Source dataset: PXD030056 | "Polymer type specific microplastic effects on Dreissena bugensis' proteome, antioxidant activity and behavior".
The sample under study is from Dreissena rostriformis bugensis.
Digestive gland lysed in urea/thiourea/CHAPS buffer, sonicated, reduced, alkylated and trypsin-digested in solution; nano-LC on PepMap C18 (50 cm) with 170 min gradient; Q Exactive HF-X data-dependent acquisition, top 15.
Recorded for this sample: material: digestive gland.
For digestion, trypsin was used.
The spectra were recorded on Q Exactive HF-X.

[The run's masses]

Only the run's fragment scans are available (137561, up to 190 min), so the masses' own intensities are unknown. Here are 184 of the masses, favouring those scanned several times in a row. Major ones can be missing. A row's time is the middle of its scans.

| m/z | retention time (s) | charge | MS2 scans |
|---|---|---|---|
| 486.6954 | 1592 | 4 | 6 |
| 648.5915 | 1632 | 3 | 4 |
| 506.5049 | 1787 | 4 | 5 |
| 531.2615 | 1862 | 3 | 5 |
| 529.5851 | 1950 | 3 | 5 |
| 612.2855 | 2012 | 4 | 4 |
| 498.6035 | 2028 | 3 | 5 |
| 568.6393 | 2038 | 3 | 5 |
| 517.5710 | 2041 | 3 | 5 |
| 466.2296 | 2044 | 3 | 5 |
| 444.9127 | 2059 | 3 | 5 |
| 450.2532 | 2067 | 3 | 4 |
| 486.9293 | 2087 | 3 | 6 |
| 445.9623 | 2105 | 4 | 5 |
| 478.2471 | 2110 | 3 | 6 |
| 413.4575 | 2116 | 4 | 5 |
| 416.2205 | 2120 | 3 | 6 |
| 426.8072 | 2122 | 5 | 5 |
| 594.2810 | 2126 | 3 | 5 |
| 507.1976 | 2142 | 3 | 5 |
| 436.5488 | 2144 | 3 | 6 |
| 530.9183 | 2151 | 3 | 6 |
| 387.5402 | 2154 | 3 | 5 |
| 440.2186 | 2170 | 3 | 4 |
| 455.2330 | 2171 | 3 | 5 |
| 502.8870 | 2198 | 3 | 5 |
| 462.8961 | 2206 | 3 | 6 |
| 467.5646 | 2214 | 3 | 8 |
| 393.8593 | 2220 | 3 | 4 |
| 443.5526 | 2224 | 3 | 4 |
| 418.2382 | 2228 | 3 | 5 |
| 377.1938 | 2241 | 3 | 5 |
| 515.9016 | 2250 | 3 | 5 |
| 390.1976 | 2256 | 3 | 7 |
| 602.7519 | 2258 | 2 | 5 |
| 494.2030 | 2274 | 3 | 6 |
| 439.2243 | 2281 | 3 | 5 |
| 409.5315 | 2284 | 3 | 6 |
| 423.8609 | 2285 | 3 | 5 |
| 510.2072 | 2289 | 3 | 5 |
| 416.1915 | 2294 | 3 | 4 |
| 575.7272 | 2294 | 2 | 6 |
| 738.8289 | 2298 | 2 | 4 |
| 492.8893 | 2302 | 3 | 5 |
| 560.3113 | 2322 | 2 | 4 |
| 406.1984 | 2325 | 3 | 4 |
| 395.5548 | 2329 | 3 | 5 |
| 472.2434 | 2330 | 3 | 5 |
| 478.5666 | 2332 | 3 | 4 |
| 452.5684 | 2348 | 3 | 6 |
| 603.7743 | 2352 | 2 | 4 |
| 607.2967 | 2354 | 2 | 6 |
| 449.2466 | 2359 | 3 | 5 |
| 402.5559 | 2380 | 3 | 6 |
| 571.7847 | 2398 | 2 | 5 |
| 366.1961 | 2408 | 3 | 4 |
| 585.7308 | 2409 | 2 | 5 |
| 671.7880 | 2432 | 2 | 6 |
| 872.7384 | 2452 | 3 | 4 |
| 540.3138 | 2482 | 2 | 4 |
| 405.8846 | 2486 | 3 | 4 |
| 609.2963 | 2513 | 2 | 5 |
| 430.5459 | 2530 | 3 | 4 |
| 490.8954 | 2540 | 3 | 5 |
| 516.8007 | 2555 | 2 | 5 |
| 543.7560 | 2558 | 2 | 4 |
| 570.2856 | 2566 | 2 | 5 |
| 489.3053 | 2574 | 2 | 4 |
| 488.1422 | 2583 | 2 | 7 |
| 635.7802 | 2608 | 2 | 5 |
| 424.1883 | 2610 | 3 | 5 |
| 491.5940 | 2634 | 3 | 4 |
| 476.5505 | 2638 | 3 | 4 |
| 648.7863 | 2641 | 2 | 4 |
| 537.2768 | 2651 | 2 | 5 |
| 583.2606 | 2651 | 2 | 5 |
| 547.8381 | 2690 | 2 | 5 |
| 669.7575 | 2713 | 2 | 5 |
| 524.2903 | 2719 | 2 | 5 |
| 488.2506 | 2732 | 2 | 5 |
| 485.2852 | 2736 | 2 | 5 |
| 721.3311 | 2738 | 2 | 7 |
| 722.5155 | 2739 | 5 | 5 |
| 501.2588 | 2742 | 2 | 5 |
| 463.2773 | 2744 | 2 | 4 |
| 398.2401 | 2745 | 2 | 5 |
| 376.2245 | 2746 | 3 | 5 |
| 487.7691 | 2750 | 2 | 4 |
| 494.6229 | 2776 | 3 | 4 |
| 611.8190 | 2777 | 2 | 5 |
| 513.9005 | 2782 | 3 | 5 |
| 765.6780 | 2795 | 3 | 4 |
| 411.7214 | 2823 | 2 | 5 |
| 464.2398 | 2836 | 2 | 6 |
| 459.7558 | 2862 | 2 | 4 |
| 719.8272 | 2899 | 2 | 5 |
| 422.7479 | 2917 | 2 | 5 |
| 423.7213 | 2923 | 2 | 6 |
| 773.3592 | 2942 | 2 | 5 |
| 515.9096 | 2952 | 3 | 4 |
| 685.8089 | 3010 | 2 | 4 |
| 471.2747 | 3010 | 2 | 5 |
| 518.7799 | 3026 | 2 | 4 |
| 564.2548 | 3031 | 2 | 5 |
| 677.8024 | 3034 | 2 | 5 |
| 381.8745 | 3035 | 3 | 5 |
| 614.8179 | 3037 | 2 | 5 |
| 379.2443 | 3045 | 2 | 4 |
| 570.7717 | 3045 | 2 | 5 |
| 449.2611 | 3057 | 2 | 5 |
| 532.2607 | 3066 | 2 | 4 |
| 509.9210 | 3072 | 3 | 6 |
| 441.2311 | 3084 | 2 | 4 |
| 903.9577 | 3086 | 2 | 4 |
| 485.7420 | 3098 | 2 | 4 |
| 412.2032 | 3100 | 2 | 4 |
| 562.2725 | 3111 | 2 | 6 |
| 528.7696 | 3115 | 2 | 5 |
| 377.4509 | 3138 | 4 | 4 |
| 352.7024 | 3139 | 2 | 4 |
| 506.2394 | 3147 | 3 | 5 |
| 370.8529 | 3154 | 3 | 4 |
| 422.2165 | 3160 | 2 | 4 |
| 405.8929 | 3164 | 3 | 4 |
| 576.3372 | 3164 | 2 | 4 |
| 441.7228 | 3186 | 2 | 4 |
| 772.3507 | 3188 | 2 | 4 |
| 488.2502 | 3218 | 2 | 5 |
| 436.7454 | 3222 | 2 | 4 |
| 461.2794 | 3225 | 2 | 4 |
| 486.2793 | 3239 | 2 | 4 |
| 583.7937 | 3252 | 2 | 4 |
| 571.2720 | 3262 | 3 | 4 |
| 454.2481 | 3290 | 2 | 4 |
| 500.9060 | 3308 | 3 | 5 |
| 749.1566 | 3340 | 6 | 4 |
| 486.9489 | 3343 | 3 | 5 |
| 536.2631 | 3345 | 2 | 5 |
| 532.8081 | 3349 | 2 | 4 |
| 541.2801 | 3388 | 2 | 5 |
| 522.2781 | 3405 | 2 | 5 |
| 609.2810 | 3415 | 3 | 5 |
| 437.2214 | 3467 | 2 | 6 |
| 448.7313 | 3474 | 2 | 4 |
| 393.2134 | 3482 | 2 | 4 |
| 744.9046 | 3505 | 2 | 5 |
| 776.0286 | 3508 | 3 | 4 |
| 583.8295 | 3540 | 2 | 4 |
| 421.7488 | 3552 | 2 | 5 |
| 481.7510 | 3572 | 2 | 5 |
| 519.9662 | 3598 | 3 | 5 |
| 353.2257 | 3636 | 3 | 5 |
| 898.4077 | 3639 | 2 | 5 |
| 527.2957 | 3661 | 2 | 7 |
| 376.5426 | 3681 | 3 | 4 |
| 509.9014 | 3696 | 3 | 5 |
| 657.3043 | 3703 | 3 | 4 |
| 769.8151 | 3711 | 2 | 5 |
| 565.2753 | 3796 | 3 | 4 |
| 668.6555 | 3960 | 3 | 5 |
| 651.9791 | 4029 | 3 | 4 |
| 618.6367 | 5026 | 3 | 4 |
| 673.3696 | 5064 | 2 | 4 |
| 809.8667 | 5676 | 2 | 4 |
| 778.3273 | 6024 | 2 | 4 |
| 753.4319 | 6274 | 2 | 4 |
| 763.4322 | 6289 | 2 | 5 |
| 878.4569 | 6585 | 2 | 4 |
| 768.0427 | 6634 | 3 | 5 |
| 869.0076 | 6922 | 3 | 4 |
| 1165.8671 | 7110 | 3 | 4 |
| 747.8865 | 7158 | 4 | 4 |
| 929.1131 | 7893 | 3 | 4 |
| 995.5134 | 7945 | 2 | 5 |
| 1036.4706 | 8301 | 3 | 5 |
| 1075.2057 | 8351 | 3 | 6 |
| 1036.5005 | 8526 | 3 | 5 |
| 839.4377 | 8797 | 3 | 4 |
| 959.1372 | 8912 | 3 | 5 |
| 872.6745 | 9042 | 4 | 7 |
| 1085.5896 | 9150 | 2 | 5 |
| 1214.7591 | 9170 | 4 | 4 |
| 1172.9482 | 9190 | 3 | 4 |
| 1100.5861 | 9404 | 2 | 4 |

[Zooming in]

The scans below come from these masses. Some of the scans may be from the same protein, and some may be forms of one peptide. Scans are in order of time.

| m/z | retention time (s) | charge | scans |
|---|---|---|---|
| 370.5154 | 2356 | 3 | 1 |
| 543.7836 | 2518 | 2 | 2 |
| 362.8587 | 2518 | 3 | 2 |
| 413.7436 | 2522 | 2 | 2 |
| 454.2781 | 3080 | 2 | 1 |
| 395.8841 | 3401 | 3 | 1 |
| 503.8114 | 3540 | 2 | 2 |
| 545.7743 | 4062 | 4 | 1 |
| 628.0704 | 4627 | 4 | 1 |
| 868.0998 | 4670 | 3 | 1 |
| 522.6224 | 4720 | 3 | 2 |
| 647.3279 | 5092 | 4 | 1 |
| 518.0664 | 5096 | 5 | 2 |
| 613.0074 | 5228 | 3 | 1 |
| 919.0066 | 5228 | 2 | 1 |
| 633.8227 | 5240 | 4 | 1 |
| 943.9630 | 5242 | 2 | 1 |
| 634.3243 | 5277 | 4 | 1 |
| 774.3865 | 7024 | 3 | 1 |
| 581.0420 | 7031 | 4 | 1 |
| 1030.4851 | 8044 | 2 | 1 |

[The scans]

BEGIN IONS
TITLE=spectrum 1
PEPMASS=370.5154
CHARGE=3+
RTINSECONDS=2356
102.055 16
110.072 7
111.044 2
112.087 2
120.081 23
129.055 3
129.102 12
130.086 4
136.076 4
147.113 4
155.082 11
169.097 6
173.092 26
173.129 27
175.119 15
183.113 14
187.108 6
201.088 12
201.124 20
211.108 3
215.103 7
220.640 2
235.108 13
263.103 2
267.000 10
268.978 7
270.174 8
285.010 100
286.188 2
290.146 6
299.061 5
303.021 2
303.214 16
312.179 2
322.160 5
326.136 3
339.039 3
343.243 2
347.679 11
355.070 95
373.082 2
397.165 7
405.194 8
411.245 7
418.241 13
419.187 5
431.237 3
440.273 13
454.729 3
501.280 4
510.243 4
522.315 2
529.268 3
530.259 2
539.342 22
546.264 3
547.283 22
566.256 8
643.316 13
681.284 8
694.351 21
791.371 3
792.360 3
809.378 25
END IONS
First choice: AEVDFEDRK isolated at M+1 (high)
Source protein: Uncharacterized protein (DPMN_118122, A0A9D4JN80, Dreissena polymorpha)
Peaks accounted for:
  147.11 y(1) +K
  303.21 y(2) +R
  418.24 y(3) +D
  547.28 y(4) +E
  694.35 y(5) +F
  347.68 y(5)(2+)
  809.38 y(6) +D
  405.19 y(6)(2+)
  454.73 y(7)(2+) +V
  201.09 b(2) +AE
  129.10 y(1)-H2O
  130.09 y(1)-NH3
  286.19 y(2)-NH3
  529.27 y(4)-H2O
  530.26 y(4)-NH3
  791.37 y(6)-H2O
  792.36 y(6)-NH3
  510.24 y(8)-H2O(2+)
  173.09 a(2)
  102.06 imm E
  112.09 imm R-NH3
  120.08 imm F

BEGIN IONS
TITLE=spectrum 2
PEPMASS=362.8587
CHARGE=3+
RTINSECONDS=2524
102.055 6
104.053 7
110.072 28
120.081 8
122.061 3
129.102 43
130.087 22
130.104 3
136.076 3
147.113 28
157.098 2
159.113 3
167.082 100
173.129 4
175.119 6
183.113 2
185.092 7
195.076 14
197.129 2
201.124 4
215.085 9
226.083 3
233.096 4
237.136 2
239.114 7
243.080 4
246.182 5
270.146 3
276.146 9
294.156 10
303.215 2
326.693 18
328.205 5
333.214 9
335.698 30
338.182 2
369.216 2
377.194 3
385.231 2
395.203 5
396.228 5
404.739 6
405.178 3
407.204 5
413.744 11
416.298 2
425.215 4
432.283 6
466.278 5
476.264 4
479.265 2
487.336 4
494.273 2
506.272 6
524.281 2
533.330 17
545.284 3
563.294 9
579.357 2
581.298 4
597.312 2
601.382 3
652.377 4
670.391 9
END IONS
First choice: EMGVHTVSVK (high)
Source protein: Uncharacterized protein (DPMN_118122, A0A9D4JN80, Dreissena polymorpha)
Peaks accounted for:
  147.11 y(1) +K
  246.18 y(2) +V
  333.21 y(3) +S
  432.28 y(4) +V
  533.33 y(5) +T
  670.39 y(6) +H
  335.70 y(6)(2+)
  385.23 y(7)(2+) +V
  413.74 y(8)(2+) +G
  479.27 y(9)(2+) +M
  129.10 y(1)-H2O
  130.09 y(1)-NH3
  652.38 y(6)-H2O
  326.69 y(6)-H2O(2+)
  404.74 y(8)-H2O(2+)
  243.08 b(2)-H2O
  102.06 a(1)
  233.10 a(2)
  294.16 internal-GVH
  338.18 internal-VHT
  395.20 internal-GVHT
  425.22 internal-HTVS
  104.05 imm M
  110.07 imm H
  130.10 y(1)-H2O 13C

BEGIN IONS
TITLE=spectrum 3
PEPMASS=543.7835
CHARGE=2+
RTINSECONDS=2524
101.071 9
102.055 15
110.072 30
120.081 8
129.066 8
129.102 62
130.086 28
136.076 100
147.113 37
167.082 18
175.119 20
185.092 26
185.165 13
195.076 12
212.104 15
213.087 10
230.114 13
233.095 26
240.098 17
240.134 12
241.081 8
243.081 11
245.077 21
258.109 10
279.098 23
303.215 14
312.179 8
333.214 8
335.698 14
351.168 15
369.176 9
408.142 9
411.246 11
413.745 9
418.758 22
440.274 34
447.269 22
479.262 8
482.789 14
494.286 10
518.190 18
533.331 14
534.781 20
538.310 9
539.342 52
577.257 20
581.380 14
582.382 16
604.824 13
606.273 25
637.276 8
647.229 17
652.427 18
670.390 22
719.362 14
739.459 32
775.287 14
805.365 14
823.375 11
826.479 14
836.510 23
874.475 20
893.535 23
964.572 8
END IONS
The same neutral mass as scan 2, in a different charge state and at about the same time. Shared peaks include scan 2's y(1), y(3), y(5), y(6), y(6)(2+), y(8)(2+) and y(9)(2+).
First choice: EMGVHTVSVK (high)
Source protein: Uncharacterized protein (DPMN_118122, A0A9D4JN80, Dreissena polymorpha)
Peaks accounted for:
  147.11 y(1) +K
  333.21 y(3) +SV
  533.33 y(5) +TV
  670.39 y(6) +H
  335.70 y(6)(2+)
  826.48 y(8) +GV
  413.75 y(8)(2+)
  479.26 y(9)(2+) +M
  129.10 y(1)-H2O
  130.09 y(1)-NH3
  243.08 b(2)-H2O
  637.28 b(6)-H2O
  823.38 b(8)-H2O
  102.06 a(1)
  233.10 a(2)
  534.78 p-H2O(2+)
  110.07 imm H
Likely interfering peptide: QEYDEAGPSIVHRK [z=3] - b(2) 258.11, y(2) 303.22, y(3) 440.27, y(4) 539.34, y(5) 652.43, y(6) 739.46, y(7) 836.51, y(8) 893.54, y(9) 964.57

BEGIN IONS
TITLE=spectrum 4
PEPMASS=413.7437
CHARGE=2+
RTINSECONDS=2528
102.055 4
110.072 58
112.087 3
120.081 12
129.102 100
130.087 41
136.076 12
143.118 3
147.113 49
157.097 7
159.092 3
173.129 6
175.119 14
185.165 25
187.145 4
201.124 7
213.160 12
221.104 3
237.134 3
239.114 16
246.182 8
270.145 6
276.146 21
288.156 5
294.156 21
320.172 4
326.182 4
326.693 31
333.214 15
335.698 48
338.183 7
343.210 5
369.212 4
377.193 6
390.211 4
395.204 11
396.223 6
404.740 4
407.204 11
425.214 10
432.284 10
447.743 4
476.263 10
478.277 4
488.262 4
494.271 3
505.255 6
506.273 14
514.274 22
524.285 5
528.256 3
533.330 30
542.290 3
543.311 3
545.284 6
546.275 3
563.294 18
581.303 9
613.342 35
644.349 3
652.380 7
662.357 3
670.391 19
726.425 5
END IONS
Against scan 3, this peptide measures about 260.08 Da lighter. The peaks in common include that scan's y(1), y(3), y(5), y(6) and y(6)(2+).
First choice: GVHTVSVK (high)
Source protein: Uncharacterized protein (DPMN_118122, A0A9D4JN80, Dreissena polymorpha)
Peaks accounted for:
  147.11 y(1) +K
  246.18 y(2) +V
  333.21 y(3) +S
  432.28 y(4) +V
  533.33 y(5) +T
  670.39 y(6) +H
  335.70 y(6)(2+)
  157.10 b(2) +GV
  294.16 b(3) +H
  395.20 b(4) +T
  494.27 b(5) +V
  581.30 b(6) +S
  130.09 y(1)-NH3
  652.38 y(6)-H2O
  326.69 y(6)-H2O(2+)
  276.15 b(3)-H2O
  377.19 b(4)-H2O
  476.26 b(5)-H2O
  563.29 b(6)-H2O
  662.36 b(7)-H2O
  129.10 a(2)
  404.74 p-H2O(2+)
  173.13 internal-TV-CO
  201.12 internal-TV
  221.10 internal-HT-H2O
  237.13 internal-VH
  239.11 internal-HT
  270.15 internal-TVS-H2O
  288.16 internal-TVS
  320.17 internal-VHT-H2O
  338.18 internal-VHT
  425.21 internal-HTVS
  110.07 imm H

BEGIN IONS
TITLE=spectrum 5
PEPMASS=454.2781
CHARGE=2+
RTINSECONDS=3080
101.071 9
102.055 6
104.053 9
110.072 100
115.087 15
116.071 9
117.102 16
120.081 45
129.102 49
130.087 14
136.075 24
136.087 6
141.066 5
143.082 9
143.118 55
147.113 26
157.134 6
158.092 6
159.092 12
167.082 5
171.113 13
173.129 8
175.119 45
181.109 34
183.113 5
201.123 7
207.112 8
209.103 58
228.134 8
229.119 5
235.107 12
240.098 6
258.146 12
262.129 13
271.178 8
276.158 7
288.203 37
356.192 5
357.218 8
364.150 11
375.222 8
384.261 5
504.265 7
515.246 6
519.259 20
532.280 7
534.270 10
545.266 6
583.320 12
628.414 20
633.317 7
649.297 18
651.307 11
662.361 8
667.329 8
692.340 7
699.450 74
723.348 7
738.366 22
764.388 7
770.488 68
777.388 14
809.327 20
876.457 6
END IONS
First choice: HAAGLGLIR (high)
Source protein: Uncharacterized protein (DPMN_118122, A0A9D4JN80, Dreissena polymorpha)
Peaks accounted for:
  175.12 y(1) +R
  288.20 y(2) +I
  628.41 y(6)
  699.45 y(7) +A
  770.49 y(8) +A
  209.10 b(2) +HA
  158.09 y(1)-NH3
  271.18 y(2)-NH3
  384.26 y(3)-NH3
  262.13 b(3)-H2O
  181.11 a(2)
  115.09 internal-AA-CO
  143.08 internal-AA
  143.12 internal-GL-CO
  171.11 internal-GL
  228.13 internal-GLG
  110.07 imm H

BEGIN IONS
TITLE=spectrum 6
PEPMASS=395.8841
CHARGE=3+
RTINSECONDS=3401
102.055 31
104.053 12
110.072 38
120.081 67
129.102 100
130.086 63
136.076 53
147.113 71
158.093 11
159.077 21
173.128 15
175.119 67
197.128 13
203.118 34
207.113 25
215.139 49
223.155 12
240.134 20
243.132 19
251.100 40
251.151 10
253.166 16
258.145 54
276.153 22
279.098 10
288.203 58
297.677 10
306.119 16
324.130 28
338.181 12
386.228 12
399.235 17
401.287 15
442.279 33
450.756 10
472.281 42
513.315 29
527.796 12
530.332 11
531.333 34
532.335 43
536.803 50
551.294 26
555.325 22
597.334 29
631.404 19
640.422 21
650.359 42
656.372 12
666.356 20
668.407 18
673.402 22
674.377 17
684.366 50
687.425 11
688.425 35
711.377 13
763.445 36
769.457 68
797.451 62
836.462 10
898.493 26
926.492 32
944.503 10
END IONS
First choice: VGEHLVNVYR (fairly high)
Source protein: Uncharacterized protein (DPMN_118122, A0A9D4JN80, Dreissena polymorpha)
Peaks accounted for:
  175.12 y(1) +R
  338.18 y(2) +Y
  551.29 y(4) +NV
  276.15 y(4)(2+)
  650.36 y(5) +V
  763.45 y(6) +L
  450.76 y(7)(2+) +H
  158.09 y(1)-NH3
  129.10 a(2)
  258.15 a(3)
  306.12 internal-GEH-H2O
  324.13 internal-GEH
  102.06 imm E
  110.07 imm H
  136.08 imm Y

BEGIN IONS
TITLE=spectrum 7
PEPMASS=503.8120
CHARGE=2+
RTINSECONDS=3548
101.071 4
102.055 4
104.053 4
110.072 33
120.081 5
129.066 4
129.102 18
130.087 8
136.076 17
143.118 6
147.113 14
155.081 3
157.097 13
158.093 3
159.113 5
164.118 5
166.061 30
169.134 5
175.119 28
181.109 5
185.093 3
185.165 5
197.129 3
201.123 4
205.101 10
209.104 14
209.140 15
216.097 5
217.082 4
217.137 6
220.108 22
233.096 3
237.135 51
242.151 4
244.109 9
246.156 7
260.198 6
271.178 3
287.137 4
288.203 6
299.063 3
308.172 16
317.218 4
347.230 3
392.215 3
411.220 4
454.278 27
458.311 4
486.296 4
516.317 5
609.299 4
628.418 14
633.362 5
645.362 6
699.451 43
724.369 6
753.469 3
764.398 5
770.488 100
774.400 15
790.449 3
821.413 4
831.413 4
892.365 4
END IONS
Relative to scan 5, this peptide measures about 99.07 Da heavier. The peaks in common include that scan's y(1), y(2), y(6), y(7) and y(8). Shifted by that mass: that scan's b(2) to 308.17 (b(3) here).
First choice: VHAAGLGLIR (high)
Source protein: Uncharacterized protein (DPMN_118122, A0A9D4JN80, Dreissena polymorpha)
Peaks accounted for:
  175.12 y(1) +R
  288.20 y(2) +I
  458.31 y(4) +GL
  628.42 y(6) +GL
  699.45 y(7) +A
  770.49 y(8) +A
  454.28 y(9)(2+) +H
  237.14 b(2) +VH
  308.17 b(3) +A
  158.09 y(1)-NH3
  271.18 y(2)-NH3
  753.47 y(8)-NH3
  209.14 a(2)
  101.07 internal-AG-CO
  129.07 internal-AG
  181.11 internal-HA-CO
  209.10 internal-HA
  242.15 internal-AGL
  110.07 imm H

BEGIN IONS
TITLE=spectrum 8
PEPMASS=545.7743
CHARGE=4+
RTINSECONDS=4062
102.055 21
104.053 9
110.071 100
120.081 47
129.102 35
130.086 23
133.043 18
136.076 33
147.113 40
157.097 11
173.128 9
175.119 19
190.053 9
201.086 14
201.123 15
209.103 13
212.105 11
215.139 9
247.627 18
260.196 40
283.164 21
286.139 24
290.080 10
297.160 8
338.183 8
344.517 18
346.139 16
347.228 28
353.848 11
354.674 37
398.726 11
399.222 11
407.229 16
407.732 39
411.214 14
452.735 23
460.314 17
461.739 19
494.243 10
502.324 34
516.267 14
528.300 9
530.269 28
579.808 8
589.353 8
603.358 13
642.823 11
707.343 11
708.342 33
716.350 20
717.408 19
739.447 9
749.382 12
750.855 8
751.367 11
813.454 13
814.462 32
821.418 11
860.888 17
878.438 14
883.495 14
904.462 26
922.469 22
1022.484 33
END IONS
First choice: HREAVDITHVGSEC[Carbamidomethyl]ELSLK (high)
Source protein: Uncharacterized protein (DPMN_118122, A0A9D4JN80, Dreissena polymorpha)
Peaks accounted for:
  147.11 y(1) +K
  260.20 y(2) +L
  347.23 y(3) +S
  460.31 y(4) +L
  589.35 y(5) +E
  749.38 y(6) +C[Carbamidomethyl]
  878.44 y(7) +E
  1022.48 y(9) +GS
  212.11 b(3)(2+) +HRE
  494.24 b(4) +A
  247.63 b(4)(2+)
  297.16 b(5)(2+) +V
  708.34 b(6) +D
  354.67 b(6)(2+)
  821.42 b(7) +I
  411.21 b(7)(2+)
  922.47 b(8) +T
  461.74 b(8)(2+)
  530.27 b(9)(2+) +H
  353.85 b(9)(3+)
  579.81 b(10)(2+) +V
  716.35 b(13)(2+) +GSE
  860.89 b(15)(2+) +C[Carbamidomethyl]E
  129.10 y(1)-H2O
  130.09 y(1)-NH3
  904.46 b(8)-H2O
  452.74 b(8)-H2O(2+)
  642.82 b(12)-H2O(2+)
  707.34 b(13)-H2O(2+)
  157.10 internal-VG
  173.13 internal-LS-CO
  201.09 internal-EA
  201.12 internal-LS
  215.14 internal-IT
  286.14 internal-AVD
  290.08 internal-EC[Carbamidomethyl]
  338.18 internal-THV
  399.22 internal-AVDI
  102.06 imm E
  110.07 imm H
  133.04 imm C(cam)

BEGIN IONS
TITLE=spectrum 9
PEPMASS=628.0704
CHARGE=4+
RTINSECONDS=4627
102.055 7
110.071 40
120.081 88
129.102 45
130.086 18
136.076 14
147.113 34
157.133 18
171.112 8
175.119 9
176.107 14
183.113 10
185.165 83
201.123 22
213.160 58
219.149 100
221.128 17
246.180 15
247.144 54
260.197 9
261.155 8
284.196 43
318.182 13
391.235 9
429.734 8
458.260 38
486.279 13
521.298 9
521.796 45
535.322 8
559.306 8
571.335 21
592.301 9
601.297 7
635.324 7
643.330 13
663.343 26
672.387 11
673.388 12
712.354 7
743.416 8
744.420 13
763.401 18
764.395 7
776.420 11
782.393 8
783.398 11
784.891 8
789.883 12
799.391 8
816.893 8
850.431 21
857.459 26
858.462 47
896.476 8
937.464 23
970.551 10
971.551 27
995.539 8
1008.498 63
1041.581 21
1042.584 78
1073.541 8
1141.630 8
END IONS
First choice: EVGEHLVNVYRN[Deamidated]GQHIANSPFK (low); EVGEHLVN[Deamidated]VYRNGQHIANSPFK (very low); EVGEHLVNVYRNGQ[Deamidated]HIANSPFK (very low)
The peaks do not settle the modification site.
Source protein: Uncharacterized protein (DPMN_118122, A0A9D4JN80, Dreissena polymorpha)
Peaks accounted for (first sequence):
  147.11 y(1) +K
  391.24 y(3) +PF
  592.30 y(5) +NS
  663.34 y(6) +A
  776.42 y(7) +I
  764.40 b(7)
  129.10 y(1)-H2O
  130.09 y(1)-NH3
  896.48 y(8)-NH3
  789.88 b(14)-H2O(2+)
  102.06 a(1)
  201.12 a(2)
  110.07 imm H
  120.08 imm F
  136.08 imm Y

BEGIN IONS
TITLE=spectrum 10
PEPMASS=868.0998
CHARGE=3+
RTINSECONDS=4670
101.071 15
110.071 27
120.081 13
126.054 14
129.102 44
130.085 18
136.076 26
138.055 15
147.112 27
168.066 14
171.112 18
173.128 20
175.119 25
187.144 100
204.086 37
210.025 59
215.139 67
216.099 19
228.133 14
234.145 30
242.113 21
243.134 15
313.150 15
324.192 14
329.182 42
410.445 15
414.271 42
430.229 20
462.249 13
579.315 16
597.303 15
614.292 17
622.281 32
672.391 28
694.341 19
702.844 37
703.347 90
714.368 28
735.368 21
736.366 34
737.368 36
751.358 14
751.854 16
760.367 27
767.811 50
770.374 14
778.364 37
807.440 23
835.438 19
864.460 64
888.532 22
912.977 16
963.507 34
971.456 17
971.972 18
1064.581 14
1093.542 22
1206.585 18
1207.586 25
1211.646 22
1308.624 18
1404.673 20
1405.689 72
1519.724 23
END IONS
First choice: HKDM[Oxidation]HIPGSPFQFTVGPIAGGGAHK (fairly high)
Source protein: Uncharacterized protein (DPMN_118122, A0A9D4JN80, Dreissena polymorpha)
Peaks accounted for:
  147.11 y(1) +K
  597.30 y(7)
  807.44 y(9) +PI
  864.46 y(10) +G
  1064.58 y(12) +TV
  1211.65 y(13) +F
  912.98 y(19)(2+)
  778.36 b(6)
  129.10 y(1)-H2O
  130.09 y(1)-NH3
  735.37 y(15)-NH3(2+)
  714.37 b(6)-CH4SO
  760.37 b(6)-H2O
  101.07 imm Q
  110.07 imm H
  120.08 imm F

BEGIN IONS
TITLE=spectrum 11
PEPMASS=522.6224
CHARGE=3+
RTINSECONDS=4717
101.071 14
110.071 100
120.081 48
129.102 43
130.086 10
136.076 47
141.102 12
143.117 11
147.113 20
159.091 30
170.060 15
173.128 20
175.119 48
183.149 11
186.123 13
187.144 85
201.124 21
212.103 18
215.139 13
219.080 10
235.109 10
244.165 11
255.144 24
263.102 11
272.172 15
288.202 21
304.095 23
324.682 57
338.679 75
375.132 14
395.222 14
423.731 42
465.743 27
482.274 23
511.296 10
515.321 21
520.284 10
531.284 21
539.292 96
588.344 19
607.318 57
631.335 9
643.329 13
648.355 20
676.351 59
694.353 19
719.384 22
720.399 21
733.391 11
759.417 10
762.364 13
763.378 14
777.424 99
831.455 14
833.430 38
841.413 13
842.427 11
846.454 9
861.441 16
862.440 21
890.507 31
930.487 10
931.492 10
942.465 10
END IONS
First choice: RLPN[Deamidated]GHLGISFTPR (fairly high)
Source protein: Uncharacterized protein (DPMN_118122, A0A9D4JN80, Dreissena polymorpha)
Peaks accounted for:
  175.12 y(1) +R
  272.17 y(2) +P
  520.28 y(4) +FT
  607.32 y(5) +S
  720.40 y(6) +I
  777.42 y(7) +G
  890.51 y(8) +L
  482.27 b(4)
  539.29 b(5) +G
  676.35 b(6) +H
  338.68 b(6)(2+)
  395.22 b(7)(2+) +L
  846.45 b(8) +G
  423.73 b(8)(2+)
  255.14 y(2)-NH3
  759.42 y(7)-H2O
  511.30 a(5)
  648.36 a(6)
  173.13 internal-IS-CO
  201.12 internal-IS
  235.11 internal-SF
  110.07 imm H
  120.08 imm F

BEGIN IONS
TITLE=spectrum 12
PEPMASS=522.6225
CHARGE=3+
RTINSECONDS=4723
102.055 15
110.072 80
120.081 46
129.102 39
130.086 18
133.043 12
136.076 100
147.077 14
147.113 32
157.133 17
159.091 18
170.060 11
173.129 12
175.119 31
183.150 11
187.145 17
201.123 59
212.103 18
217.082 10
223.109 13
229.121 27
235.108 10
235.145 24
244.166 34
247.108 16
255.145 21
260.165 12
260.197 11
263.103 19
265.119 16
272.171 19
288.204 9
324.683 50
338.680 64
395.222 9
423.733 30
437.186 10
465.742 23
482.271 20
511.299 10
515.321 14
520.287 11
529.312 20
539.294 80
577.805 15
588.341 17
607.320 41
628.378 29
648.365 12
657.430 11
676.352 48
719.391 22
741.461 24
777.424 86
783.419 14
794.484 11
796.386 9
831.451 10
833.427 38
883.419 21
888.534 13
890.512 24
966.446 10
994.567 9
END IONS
The same precursor as scan 11 and at about the same time. Recurring here: that scan's b(7)(2+), b(8)(2+), y(1), y(2), y(4), y(5), y(7) and y(8).
First choice: RLPN[Deamidated]GHLGISFTPR (fairly high)
Source protein: Uncharacterized protein (DPMN_118122, A0A9D4JN80, Dreissena polymorpha)
Peaks accounted for:
  175.12 y(1) +R
  272.17 y(2) +P
  520.29 y(4) +FT
  607.32 y(5) +S
  777.42 y(7) +GI
  890.51 y(8) +L
  482.27 b(4)
  539.29 b(5) +G
  676.35 b(6) +H
  338.68 b(6)(2+)
  395.22 b(7)(2+) +L
  423.73 b(8)(2+) +G
  255.15 y(2)-NH3
  511.30 a(5)
  110.07 imm H
  120.08 imm F

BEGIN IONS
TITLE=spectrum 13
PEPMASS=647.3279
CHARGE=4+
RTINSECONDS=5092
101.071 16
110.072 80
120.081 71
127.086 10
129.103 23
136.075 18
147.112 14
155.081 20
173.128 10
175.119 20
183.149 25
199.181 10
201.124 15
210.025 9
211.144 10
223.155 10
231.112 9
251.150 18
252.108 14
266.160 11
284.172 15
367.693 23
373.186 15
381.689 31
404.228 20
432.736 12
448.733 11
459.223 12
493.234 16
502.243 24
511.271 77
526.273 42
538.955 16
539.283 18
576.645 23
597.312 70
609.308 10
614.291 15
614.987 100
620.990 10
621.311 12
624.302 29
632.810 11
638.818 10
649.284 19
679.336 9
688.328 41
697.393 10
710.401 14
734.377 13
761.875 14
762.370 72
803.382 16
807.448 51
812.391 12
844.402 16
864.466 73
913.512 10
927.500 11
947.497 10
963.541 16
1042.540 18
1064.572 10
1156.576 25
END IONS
Compared with scan 10, this peptide measures about 16.00 Da lighter. Shared peaks include scan 10's y(1), y(7), y(9), y(10) and y(12). Moved by the same mass: scan 10's b(6) to 762.37.
First choice: HKDMHIPGSPFQFTVGPIAGGGAHK (high)
Source protein: Uncharacterized protein (DPMN_118122, A0A9D4JN80, Dreissena polymorpha)
Peaks accounted for:
  147.11 y(1) +K
  284.17 y(2) +H
  526.27 y(6)
  597.31 y(7) +A
  710.40 y(8) +I
  807.45 y(9) +P
  404.23 y(9)(2+)
  864.47 y(10) +G
  432.74 y(10)(2+)
  963.54 y(11) +V
  1064.57 y(12) +T
  576.65 y(18)(3+)
  266.16 b(2) +HK
  649.28 b(5) +DMH
  762.37 b(6) +I
  381.69 b(6)(2+)
  502.24 b(9)(2+) +PGS
  624.30 b(11)(2+) +PF
  688.33 b(12)(2+) +Q
  459.22 b(12)(3+)
  761.88 b(13)(2+) +F
  812.39 b(14)(2+) +T
  129.10 y(1)-H2O
  493.23 b(9)-H2O(2+)
  679.34 b(12)-H2O(2+)
  803.38 b(14)-H2O(2+)
  734.38 a(6)
  127.09 internal-PG-CO
  155.08 internal-PG
  173.13 internal-TV-CO
  183.15 internal-IP-CO
  201.12 internal-TV
  211.14 internal-IP
  223.16 internal-HI-CO
  251.15 internal-HI
  373.19 internal-PFQ
  614.29 internal-PGSPFQ
  101.07 imm Q
  110.07 imm H
  120.08 imm F

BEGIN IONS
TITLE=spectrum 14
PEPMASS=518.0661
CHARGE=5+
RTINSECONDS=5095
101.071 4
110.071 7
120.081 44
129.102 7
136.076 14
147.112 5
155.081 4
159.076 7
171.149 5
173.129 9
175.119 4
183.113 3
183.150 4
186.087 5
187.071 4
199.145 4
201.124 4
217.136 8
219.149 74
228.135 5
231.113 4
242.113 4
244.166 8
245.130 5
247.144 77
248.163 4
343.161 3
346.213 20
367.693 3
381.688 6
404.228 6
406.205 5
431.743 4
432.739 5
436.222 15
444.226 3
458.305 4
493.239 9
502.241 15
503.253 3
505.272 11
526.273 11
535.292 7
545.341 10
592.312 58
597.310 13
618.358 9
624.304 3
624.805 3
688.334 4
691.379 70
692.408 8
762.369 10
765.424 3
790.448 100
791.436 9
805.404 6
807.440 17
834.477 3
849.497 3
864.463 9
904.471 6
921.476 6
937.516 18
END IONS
The same neutral mass as scan 13, in a different charge state and at about the same time. The peaks in common include that scan's b(12)(2+), y(1), y(6), y(7), y(9), y(9)(2+), y(10) and y(10)(2+).
First choice: HKDMHIPGSPFQFTVGPIAGGGAHK (fairly high)
Source protein: Uncharacterized protein (DPMN_118122, A0A9D4JN80, Dreissena polymorpha)
Peaks accounted for:
  147.11 y(1) +K
  526.27 y(6)
  597.31 y(7) +A
  807.44 y(9) +PI
  404.23 y(9)(2+)
  864.46 y(10) +G
  432.74 y(10)(2+)
  762.37 b(6)
  381.69 b(6)(2+)
  502.24 b(9)(2+) +PGS
  624.30 b(11)(2+) +PF
  688.33 b(12)(2+) +Q
  129.10 y(1)-H2O
  904.47 y(19)-NH3(2+)
  493.24 b(9)-H2O(2+)
  186.09 internal-AGG
  242.11 internal-PGS
  101.07 imm Q
  110.07 imm H
  120.08 imm F
  624.81 b(11)(2+) 13C
Likely interfering peptide: VFVVGVGMTK [z=2] - b(2) 247.14, b(3) 346.21, y(4) 436.22, y(5) 535.29, y(6) 592.31, y(7) 691.38, y(8) 790.45, y(9) 937.52

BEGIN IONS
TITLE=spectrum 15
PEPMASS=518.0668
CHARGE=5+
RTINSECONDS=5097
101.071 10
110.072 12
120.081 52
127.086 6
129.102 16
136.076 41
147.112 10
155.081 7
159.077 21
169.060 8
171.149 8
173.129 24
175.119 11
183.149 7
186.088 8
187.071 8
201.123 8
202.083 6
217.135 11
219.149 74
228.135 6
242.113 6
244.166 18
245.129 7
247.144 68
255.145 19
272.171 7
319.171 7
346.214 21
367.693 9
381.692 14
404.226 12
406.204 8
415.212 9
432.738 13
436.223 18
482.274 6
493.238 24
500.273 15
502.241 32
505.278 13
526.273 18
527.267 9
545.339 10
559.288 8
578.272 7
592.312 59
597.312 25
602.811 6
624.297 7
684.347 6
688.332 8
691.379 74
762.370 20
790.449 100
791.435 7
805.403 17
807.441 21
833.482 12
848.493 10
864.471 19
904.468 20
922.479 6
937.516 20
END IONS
Same precursor as scan 14 and at about the same time. Recurring here: that scan's b(12)(2+), y(1), y(6), y(7), y(9), y(9)(2+), y(10) and y(10)(2+).
First choice: HKDMHIPGSPFQFTVGPIAGGGAHK (fairly high)
Source protein: Uncharacterized protein (DPMN_118122, A0A9D4JN80, Dreissena polymorpha)
Peaks accounted for:
  147.11 y(1) +K
  526.27 y(6)
  597.31 y(7) +A
  807.44 y(9) +PI
  404.23 y(9)(2+)
  864.47 y(10) +G
  432.74 y(10)(2+)
  482.27 y(11)(2+) +V
  762.37 b(6)
  381.69 b(6)(2+)
  502.24 b(9)(2+) +PGS
  624.30 b(11)(2+) +PF
  688.33 b(12)(2+) +Q
  129.10 y(1)-H2O
  904.47 y(19)-NH3(2+)
  493.24 b(9)-H2O(2+)
  186.09 internal-AGG
  242.11 internal-PGS
  101.07 imm Q
  110.07 imm H
  120.08 imm F
Likely interfering peptide: VFVVGVGMTK [z=2] - b(2) 247.14, b(3) 346.21, y(4) 436.22, y(6) 592.31, y(7) 691.38, y(8) 790.45, y(9) 937.52

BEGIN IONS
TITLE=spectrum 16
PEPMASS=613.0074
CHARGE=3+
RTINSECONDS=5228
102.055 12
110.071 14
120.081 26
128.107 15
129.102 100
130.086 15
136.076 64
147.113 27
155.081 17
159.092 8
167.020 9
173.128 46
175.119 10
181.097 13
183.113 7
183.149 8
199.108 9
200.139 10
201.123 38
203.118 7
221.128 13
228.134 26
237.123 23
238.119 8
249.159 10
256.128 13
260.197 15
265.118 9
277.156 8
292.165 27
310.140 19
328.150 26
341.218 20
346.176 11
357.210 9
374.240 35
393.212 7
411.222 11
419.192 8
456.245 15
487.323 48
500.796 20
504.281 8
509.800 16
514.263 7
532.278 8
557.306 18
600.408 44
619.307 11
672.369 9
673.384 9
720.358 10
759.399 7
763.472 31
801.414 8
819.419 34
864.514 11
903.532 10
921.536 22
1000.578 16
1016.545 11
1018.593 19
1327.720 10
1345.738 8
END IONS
First choice: VTYKPTEPGTYIINIK (high)
Source protein: Uncharacterized protein (DPMN_118122, A0A9D4JN80, Dreissena polymorpha)
Peaks accounted for:
  147.11 y(1) +K
  260.20 y(2) +I
  374.24 y(3) +N
  487.32 y(4) +I
  600.41 y(5) +I
  763.47 y(6) +Y
  864.51 y(7) +T
  921.54 y(8) +G
  1018.59 y(9) +P
  509.80 y(9)(2+)
  1345.74 y(12) +PTE
  201.12 b(2) +VT
  819.42 b(7)
  619.31 b(11)(2+)
  129.10 y(1)-H2O
  130.09 y(1)-NH3
  357.21 y(3)-NH3
  903.53 y(8)-H2O
  1000.58 y(9)-H2O
  500.80 y(9)-H2O(2+)
  1327.72 y(12)-H2O
  183.11 b(2)-H2O
  346.18 b(3)-H2O
  672.37 b(6)-H2O
  801.41 b(7)-H2O
  173.13 a(2)
  155.08 internal-PG
  181.10 internal-PT-H2O
  199.11 internal-PT
  200.14 internal-IN-CO
  228.13 internal-IN
  237.12 internal-TY-CO
  238.12 internal-PGT-H2O
  249.16 internal-YI-CO
  256.13 internal-PGT
  265.12 internal-TY
  277.16 internal-YI
  292.17 internal-YK
  310.14 internal-PTE-H2O
  328.15 internal-PTE
  341.22 internal-IIN
  393.21 internal-TYK
  419.19 internal-PGTY
  456.25 internal-KPTE
  504.28 internal-YIIN
  532.28 internal-PGTYI
  102.06 imm E
  136.08 imm Y

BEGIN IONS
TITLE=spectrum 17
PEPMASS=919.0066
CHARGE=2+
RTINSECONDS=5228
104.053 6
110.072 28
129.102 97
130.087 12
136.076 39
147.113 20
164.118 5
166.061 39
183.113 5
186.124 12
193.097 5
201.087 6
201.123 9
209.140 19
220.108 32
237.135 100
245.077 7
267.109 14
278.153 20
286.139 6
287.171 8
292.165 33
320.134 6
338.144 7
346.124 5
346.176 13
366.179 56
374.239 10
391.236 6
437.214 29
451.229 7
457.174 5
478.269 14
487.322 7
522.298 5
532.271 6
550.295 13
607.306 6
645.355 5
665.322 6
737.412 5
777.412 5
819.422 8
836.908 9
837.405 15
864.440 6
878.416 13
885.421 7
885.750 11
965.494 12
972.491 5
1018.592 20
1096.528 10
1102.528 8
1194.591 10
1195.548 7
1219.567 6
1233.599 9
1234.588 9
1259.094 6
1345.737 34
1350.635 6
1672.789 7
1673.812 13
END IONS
The same neutral mass as scan 16, at another charge and at about the same time. The peaks in common include scan 16's b(2), b(7), y(1), y(3), y(4), y(9) and y(12).
First choice: VTYKPTEPGTYIINIK (fairly high)
Source protein: Uncharacterized protein (DPMN_118122, A0A9D4JN80, Dreissena polymorpha)
Peaks accounted for:
  147.11 y(1) +K
  374.24 y(3) +NI
  487.32 y(4) +I
  1018.59 y(9)
  1345.74 y(12) +PTE
  737.41 y(13)(2+) +K
  201.12 b(2) +VT
  819.42 b(7)
  129.10 y(1)-H2O
  130.09 y(1)-NH3
  183.11 b(2)-H2O
  346.18 b(3)-H2O
  136.08 imm Y

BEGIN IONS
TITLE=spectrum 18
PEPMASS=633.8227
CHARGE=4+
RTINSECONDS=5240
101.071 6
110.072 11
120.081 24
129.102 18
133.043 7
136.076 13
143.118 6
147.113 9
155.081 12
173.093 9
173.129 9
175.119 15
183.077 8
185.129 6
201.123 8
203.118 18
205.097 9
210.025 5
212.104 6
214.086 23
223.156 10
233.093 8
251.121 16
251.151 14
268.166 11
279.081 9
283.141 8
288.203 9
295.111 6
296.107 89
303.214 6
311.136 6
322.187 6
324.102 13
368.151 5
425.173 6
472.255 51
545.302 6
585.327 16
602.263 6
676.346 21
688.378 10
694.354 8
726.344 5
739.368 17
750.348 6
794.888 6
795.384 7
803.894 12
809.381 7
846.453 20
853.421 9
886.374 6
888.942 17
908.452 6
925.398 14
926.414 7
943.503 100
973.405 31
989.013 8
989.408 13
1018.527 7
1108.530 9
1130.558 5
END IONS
First choice: EAGAGGLSIAVEGPSKAEVDFEDRK (fairly high)
Source protein: Uncharacterized protein (DPMN_118122, A0A9D4JN80, Dreissena polymorpha)
Peaks accounted for:
  147.11 y(1) +K
  303.21 y(2) +R
  694.35 y(5) +FED
  809.38 y(6) +D
  908.45 y(7) +V
  1108.53 y(9) +AE
  739.37 y(13)(2+)
  803.89 y(14)(2+) +E
  853.42 y(15)(2+) +V
  888.94 y(16)(2+) +A
  989.01 y(18)(2+) +SI
  129.10 y(1)-H2O
  676.35 y(5)-H2O
  794.89 y(14)-H2O(2+)
  795.38 y(14)-NH3(2+)
  183.08 b(2)-H2O
  311.14 b(4)-H2O
  368.15 b(5)-H2O
  425.17 b(6)-H2O
  173.09 a(2)
  120.08 imm F

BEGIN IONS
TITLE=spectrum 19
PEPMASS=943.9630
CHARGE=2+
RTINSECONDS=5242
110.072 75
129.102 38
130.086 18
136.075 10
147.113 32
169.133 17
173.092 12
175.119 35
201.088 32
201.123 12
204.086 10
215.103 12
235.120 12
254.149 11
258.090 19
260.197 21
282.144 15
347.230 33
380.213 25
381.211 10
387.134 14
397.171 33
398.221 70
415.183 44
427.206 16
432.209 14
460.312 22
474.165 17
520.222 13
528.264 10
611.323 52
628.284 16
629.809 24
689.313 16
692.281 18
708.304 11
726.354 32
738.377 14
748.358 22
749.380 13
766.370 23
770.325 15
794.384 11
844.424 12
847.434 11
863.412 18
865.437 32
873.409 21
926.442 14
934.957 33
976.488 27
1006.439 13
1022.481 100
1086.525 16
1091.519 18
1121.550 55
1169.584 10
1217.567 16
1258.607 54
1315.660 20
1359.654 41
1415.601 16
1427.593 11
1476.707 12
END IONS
Compared with scan 8, this peptide measures about 293.16 Da lighter. Shared peaks include that scan's y(1), y(2), y(3), y(4), y(6) and y(9). Shifted by that mass: scan 8's b(4) to 201.09 (b(2) here), b(6) to 415.18 (b(4) here), b(7) to 528.26 (b(5) here).
First choice: EAVDITHVGSEC[Carbamidomethyl]ELSLK (high)
Source protein: Uncharacterized protein (DPMN_118122, A0A9D4JN80, Dreissena polymorpha)
Peaks accounted for:
  147.11 y(1) +K
  260.20 y(2) +L
  347.23 y(3) +S
  460.31 y(4) +L
  749.38 y(6) +C[Carbamidomethyl]E
  1022.48 y(9) +GSE
  1121.55 y(10) +V
  1258.61 y(11) +H
  629.81 y(11)(2+)
  1359.65 y(12) +T
  794.38 y(14)(2+) +DI
  201.09 b(2) +EA
  415.18 b(4) +VD
  528.26 b(5) +I
  766.37 b(7) +TH
  865.44 b(8) +V
  1427.59 b(13)
  129.10 y(1)-H2O
  130.09 y(1)-NH3
  282.14 b(3)-H2O
  397.17 b(4)-H2O
  748.36 b(7)-H2O
  847.43 b(8)-H2O
  173.09 a(2)
  738.38 a(7)
  934.96 p-H2O(2+)
  201.12 internal-LS
  215.10 internal-VD
  110.07 imm H

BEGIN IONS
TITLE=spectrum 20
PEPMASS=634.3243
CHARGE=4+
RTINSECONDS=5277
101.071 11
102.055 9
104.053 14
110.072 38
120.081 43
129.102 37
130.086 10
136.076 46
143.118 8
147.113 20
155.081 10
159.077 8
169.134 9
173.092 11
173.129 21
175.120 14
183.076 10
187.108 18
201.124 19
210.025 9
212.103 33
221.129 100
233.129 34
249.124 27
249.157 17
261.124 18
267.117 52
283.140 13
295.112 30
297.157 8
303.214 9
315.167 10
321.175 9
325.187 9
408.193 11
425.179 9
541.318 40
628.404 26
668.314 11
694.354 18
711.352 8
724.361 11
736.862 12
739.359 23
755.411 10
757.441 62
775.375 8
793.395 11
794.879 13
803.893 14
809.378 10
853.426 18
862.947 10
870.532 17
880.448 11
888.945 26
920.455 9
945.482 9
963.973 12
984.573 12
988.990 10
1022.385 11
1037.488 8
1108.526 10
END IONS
First choice: EAGAGGLSIAVEGPSKAEVDFEDRK isolated at M+2 (high)
Source protein: Uncharacterized protein (DPMN_118122, A0A9D4JN80, Dreissena polymorpha)
Peaks accounted for:
  147.11 y(1) +K
  303.21 y(2) +R
  694.35 y(5) +FED
  809.38 y(6) +D
  1037.49 y(8) +EV
  1108.53 y(9) +A
  739.36 y(13)(2+)
  803.89 y(14)(2+) +E
  853.43 y(15)(2+) +V
  888.95 y(16)(2+) +A
  945.48 y(17)(2+) +I
  988.99 y(18)(2+) +S
  129.10 y(1)-H2O
  130.09 y(1)-NH3
  794.88 y(14)-H2O(2+)
  183.08 b(2)-H2O
  425.18 b(6)-H2O
  102.06 a(1)
  173.09 a(2)
  315.17 internal-GGLS
  120.08 imm F

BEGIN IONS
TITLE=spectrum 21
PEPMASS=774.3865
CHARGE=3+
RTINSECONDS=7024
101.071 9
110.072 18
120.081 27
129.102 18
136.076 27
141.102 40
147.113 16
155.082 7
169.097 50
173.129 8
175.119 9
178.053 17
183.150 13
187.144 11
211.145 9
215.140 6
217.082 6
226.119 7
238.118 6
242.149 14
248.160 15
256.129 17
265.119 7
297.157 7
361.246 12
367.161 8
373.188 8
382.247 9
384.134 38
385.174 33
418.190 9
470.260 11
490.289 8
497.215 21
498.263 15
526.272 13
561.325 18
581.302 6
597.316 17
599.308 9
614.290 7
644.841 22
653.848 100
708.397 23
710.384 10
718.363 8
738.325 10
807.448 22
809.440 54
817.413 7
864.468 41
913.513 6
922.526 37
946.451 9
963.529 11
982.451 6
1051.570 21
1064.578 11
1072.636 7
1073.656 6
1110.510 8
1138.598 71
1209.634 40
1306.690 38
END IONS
Compared with scan 13, this peptide measures about 265.14 Da lighter. The peaks in common include that scan's y(1), y(6), y(7), y(8), y(9), y(10), y(11) and y(12). Shifted by that mass: that scan's b(5) to 384.13 (b(3) here), b(6) to 497.22 (b(4) here).
First choice: DMHIPGSPFQFTVGPIAGGGAHK (high)
Source protein: Uncharacterized protein (DPMN_118122, A0A9D4JN80, Dreissena polymorpha)
Peaks accounted for:
  147.11 y(1) +K
  526.27 y(6)
  597.32 y(7) +A
  710.38 y(8) +I
  807.45 y(9) +P
  864.47 y(10) +G
  963.53 y(11) +V
  1064.58 y(12) +T
  384.13 b(3) +DMH
  497.22 b(4) +I
  738.33 b(7) +PGS
  418.19 b(8)(2+) +P
  982.45 b(9) +F
  1110.51 b(10) +Q
  129.10 y(1)-H2O
  946.45 b(19)-H2O(2+)
  373.19 internal-PFQ
  614.29 internal-PGSPFQ
  101.07 imm Q
  110.07 imm H
  120.08 imm F
Likely interfering peptide: AGLPASEITFAELTK [z=2] - b(3) 242.15, y(2) 248.16, y(3) 361.25, y(4) 490.29, y(5) 561.33, y(7) 809.44, y(8) 922.53, y(9) 1051.57, y(10) 1138.60, y(11) 1209.63, y(12) 1306.69

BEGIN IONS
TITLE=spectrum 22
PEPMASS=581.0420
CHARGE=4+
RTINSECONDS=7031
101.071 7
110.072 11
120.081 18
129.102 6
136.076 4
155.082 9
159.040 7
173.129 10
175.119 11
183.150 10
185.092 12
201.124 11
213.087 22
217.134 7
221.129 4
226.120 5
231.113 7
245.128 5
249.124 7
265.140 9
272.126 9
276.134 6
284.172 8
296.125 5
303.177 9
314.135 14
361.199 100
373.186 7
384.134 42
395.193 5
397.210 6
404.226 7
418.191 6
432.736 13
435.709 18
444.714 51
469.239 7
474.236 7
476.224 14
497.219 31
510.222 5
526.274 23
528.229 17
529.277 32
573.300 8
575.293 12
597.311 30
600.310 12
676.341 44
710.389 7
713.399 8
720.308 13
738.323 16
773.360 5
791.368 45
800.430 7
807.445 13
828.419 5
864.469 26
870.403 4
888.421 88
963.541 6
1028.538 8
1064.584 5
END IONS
Same neutral mass as scan 21, in a different charge state and at about the same time. The peaks in common include that scan's b(8)(2+), y(6), y(7), y(8), y(9), y(10), y(11) and y(12).
First choice: DMHIPGSPFQFTVGPIAGGGAHK (high)
Source protein: Uncharacterized protein (DPMN_118122, A0A9D4JN80, Dreissena polymorpha)
Peaks accounted for:
  284.17 y(2) +HK
  526.27 y(6)
  597.31 y(7) +A
  710.39 y(8) +I
  807.45 y(9) +P
  404.23 y(9)(2+)
  864.47 y(10) +G
  432.74 y(10)(2+)
  963.54 y(11) +V
  1064.58 y(12) +T
  384.13 b(3) +DMH
  497.22 b(4) +I
  738.32 b(7) +PGS
  418.19 b(8)(2+) +P
  129.10 y(1)-H2O
  720.31 b(7)-H2O
  373.19 internal-PFQ
  101.07 imm Q
  110.07 imm H
  120.08 imm F

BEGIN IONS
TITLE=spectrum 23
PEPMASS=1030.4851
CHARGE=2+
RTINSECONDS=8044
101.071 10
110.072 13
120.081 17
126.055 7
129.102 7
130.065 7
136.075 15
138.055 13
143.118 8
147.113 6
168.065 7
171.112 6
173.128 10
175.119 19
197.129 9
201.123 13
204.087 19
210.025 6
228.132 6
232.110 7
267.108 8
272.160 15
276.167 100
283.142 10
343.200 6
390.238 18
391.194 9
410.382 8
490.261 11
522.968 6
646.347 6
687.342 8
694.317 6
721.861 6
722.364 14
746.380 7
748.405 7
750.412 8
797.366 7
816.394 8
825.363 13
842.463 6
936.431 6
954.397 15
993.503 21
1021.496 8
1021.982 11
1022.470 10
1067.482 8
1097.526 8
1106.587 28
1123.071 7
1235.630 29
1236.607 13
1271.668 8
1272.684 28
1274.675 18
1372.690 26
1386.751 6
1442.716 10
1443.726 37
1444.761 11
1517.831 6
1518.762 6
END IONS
First choice: GLEEGMAHEINEFIVDTR (fairly high)
Source protein: Uncharacterized protein (DPMN_118122, A0A9D4JN80, Dreissena polymorpha)
Peaks accounted for:
  175.12 y(1) +R
  276.17 y(2) +T
  391.19 y(3) +D
  490.26 y(4) +V
  750.41 y(6) +FI
  993.50 y(8) +NE
  1106.59 y(9) +I
  1235.63 y(10) +E
  1372.69 y(11) +H
  1443.73 y(12) +A
  722.36 y(12)(2+)
  816.39 y(14)(2+) +GM
  171.11 b(2) +GL
  825.36 b(8)
  954.40 b(9) +E
  1067.48 b(10) +I
  936.43 y(16)-H2O(2+)
  143.12 a(2)
  272.16 a(3)
  797.37 a(8)
  1021.50 p-H2O(2+)
  1021.98 p-NH3(2+)
  267.11 internal-HE
  110.07 imm H
  120.08 imm F

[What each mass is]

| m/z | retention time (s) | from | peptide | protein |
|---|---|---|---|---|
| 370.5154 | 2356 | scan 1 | AEVDFEDRK isolated at M+1 | Uncharacterized protein (A0A9D4JN80) |
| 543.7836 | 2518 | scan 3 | EMGVHTVSVK | Uncharacterized protein (A0A9D4JN80) |
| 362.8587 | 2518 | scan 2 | EMGVHTVSVK | Uncharacterized protein (A0A9D4JN80) |
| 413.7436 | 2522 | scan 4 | GVHTVSVK | Uncharacterized protein (A0A9D4JN80) |
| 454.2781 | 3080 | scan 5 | HAAGLGLIR | Uncharacterized protein (A0A9D4JN80) |
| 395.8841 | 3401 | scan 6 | VGEHLVNVYR | Uncharacterized protein (A0A9D4JN80) |
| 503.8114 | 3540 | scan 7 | VHAAGLGLIR | Uncharacterized protein (A0A9D4JN80) |
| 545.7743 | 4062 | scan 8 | HREAVDITHVGSEC[Carbamidomethyl]ELSLK | Uncharacterized protein (A0A9D4JN80) |
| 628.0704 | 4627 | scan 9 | EVGEHLVNVYRN[Deamidated]GQHIANSPFK (site uncertain) | Uncharacterized protein (A0A9D4JN80) |
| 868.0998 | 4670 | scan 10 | HKDM[Oxidation]HIPGSPFQFTVGPIAGGGAHK | Uncharacterized protein (A0A9D4JN80) |
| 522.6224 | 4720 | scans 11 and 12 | RLPN[Deamidated]GHLGISFTPR | Uncharacterized protein (A0A9D4JN80) |
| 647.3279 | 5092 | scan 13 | HKDMHIPGSPFQFTVGPIAGGGAHK | Uncharacterized protein (A0A9D4JN80) |
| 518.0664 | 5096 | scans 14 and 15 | HKDMHIPGSPFQFTVGPIAGGGAHK | Uncharacterized protein (A0A9D4JN80) |
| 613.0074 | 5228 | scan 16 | VTYKPTEPGTYIINIK | Uncharacterized protein (A0A9D4JN80) |
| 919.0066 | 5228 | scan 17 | VTYKPTEPGTYIINIK | Uncharacterized protein (A0A9D4JN80) |
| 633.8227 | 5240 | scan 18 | EAGAGGLSIAVEGPSKAEVDFEDRK | Uncharacterized protein (A0A9D4JN80) |
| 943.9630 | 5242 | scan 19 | EAVDITHVGSEC[Carbamidomethyl]ELSLK | Uncharacterized protein (A0A9D4JN80) |
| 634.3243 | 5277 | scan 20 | EAGAGGLSIAVEGPSKAEVDFEDRK isolated at M+2 | Uncharacterized protein (A0A9D4JN80) |
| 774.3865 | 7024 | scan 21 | DMHIPGSPFQFTVGPIAGGGAHK | Uncharacterized protein (A0A9D4JN80) |
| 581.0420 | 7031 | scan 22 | DMHIPGSPFQFTVGPIAGGGAHK | Uncharacterized protein (A0A9D4JN80) |
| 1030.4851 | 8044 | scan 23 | GLEEGMAHEINEFIVDTR | Uncharacterized protein (A0A9D4JN80) |

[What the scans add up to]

- Scans 1, 2, 3, 4, 5, 6, 7, 8, 9, 10, 11, 12, 13, 14, 15, 16, 17, 18, 19, 20, 21, 22 and 23: 15 peptides of Uncharacterized protein (DPMN_118122, A0A9D4JN80, Dreissena polymorpha). These scans cover residues 3194-3229, 3249-3266, 3297-3312, 3342-3360, 3401-3445 and 3460-3484 of its 3838 residues.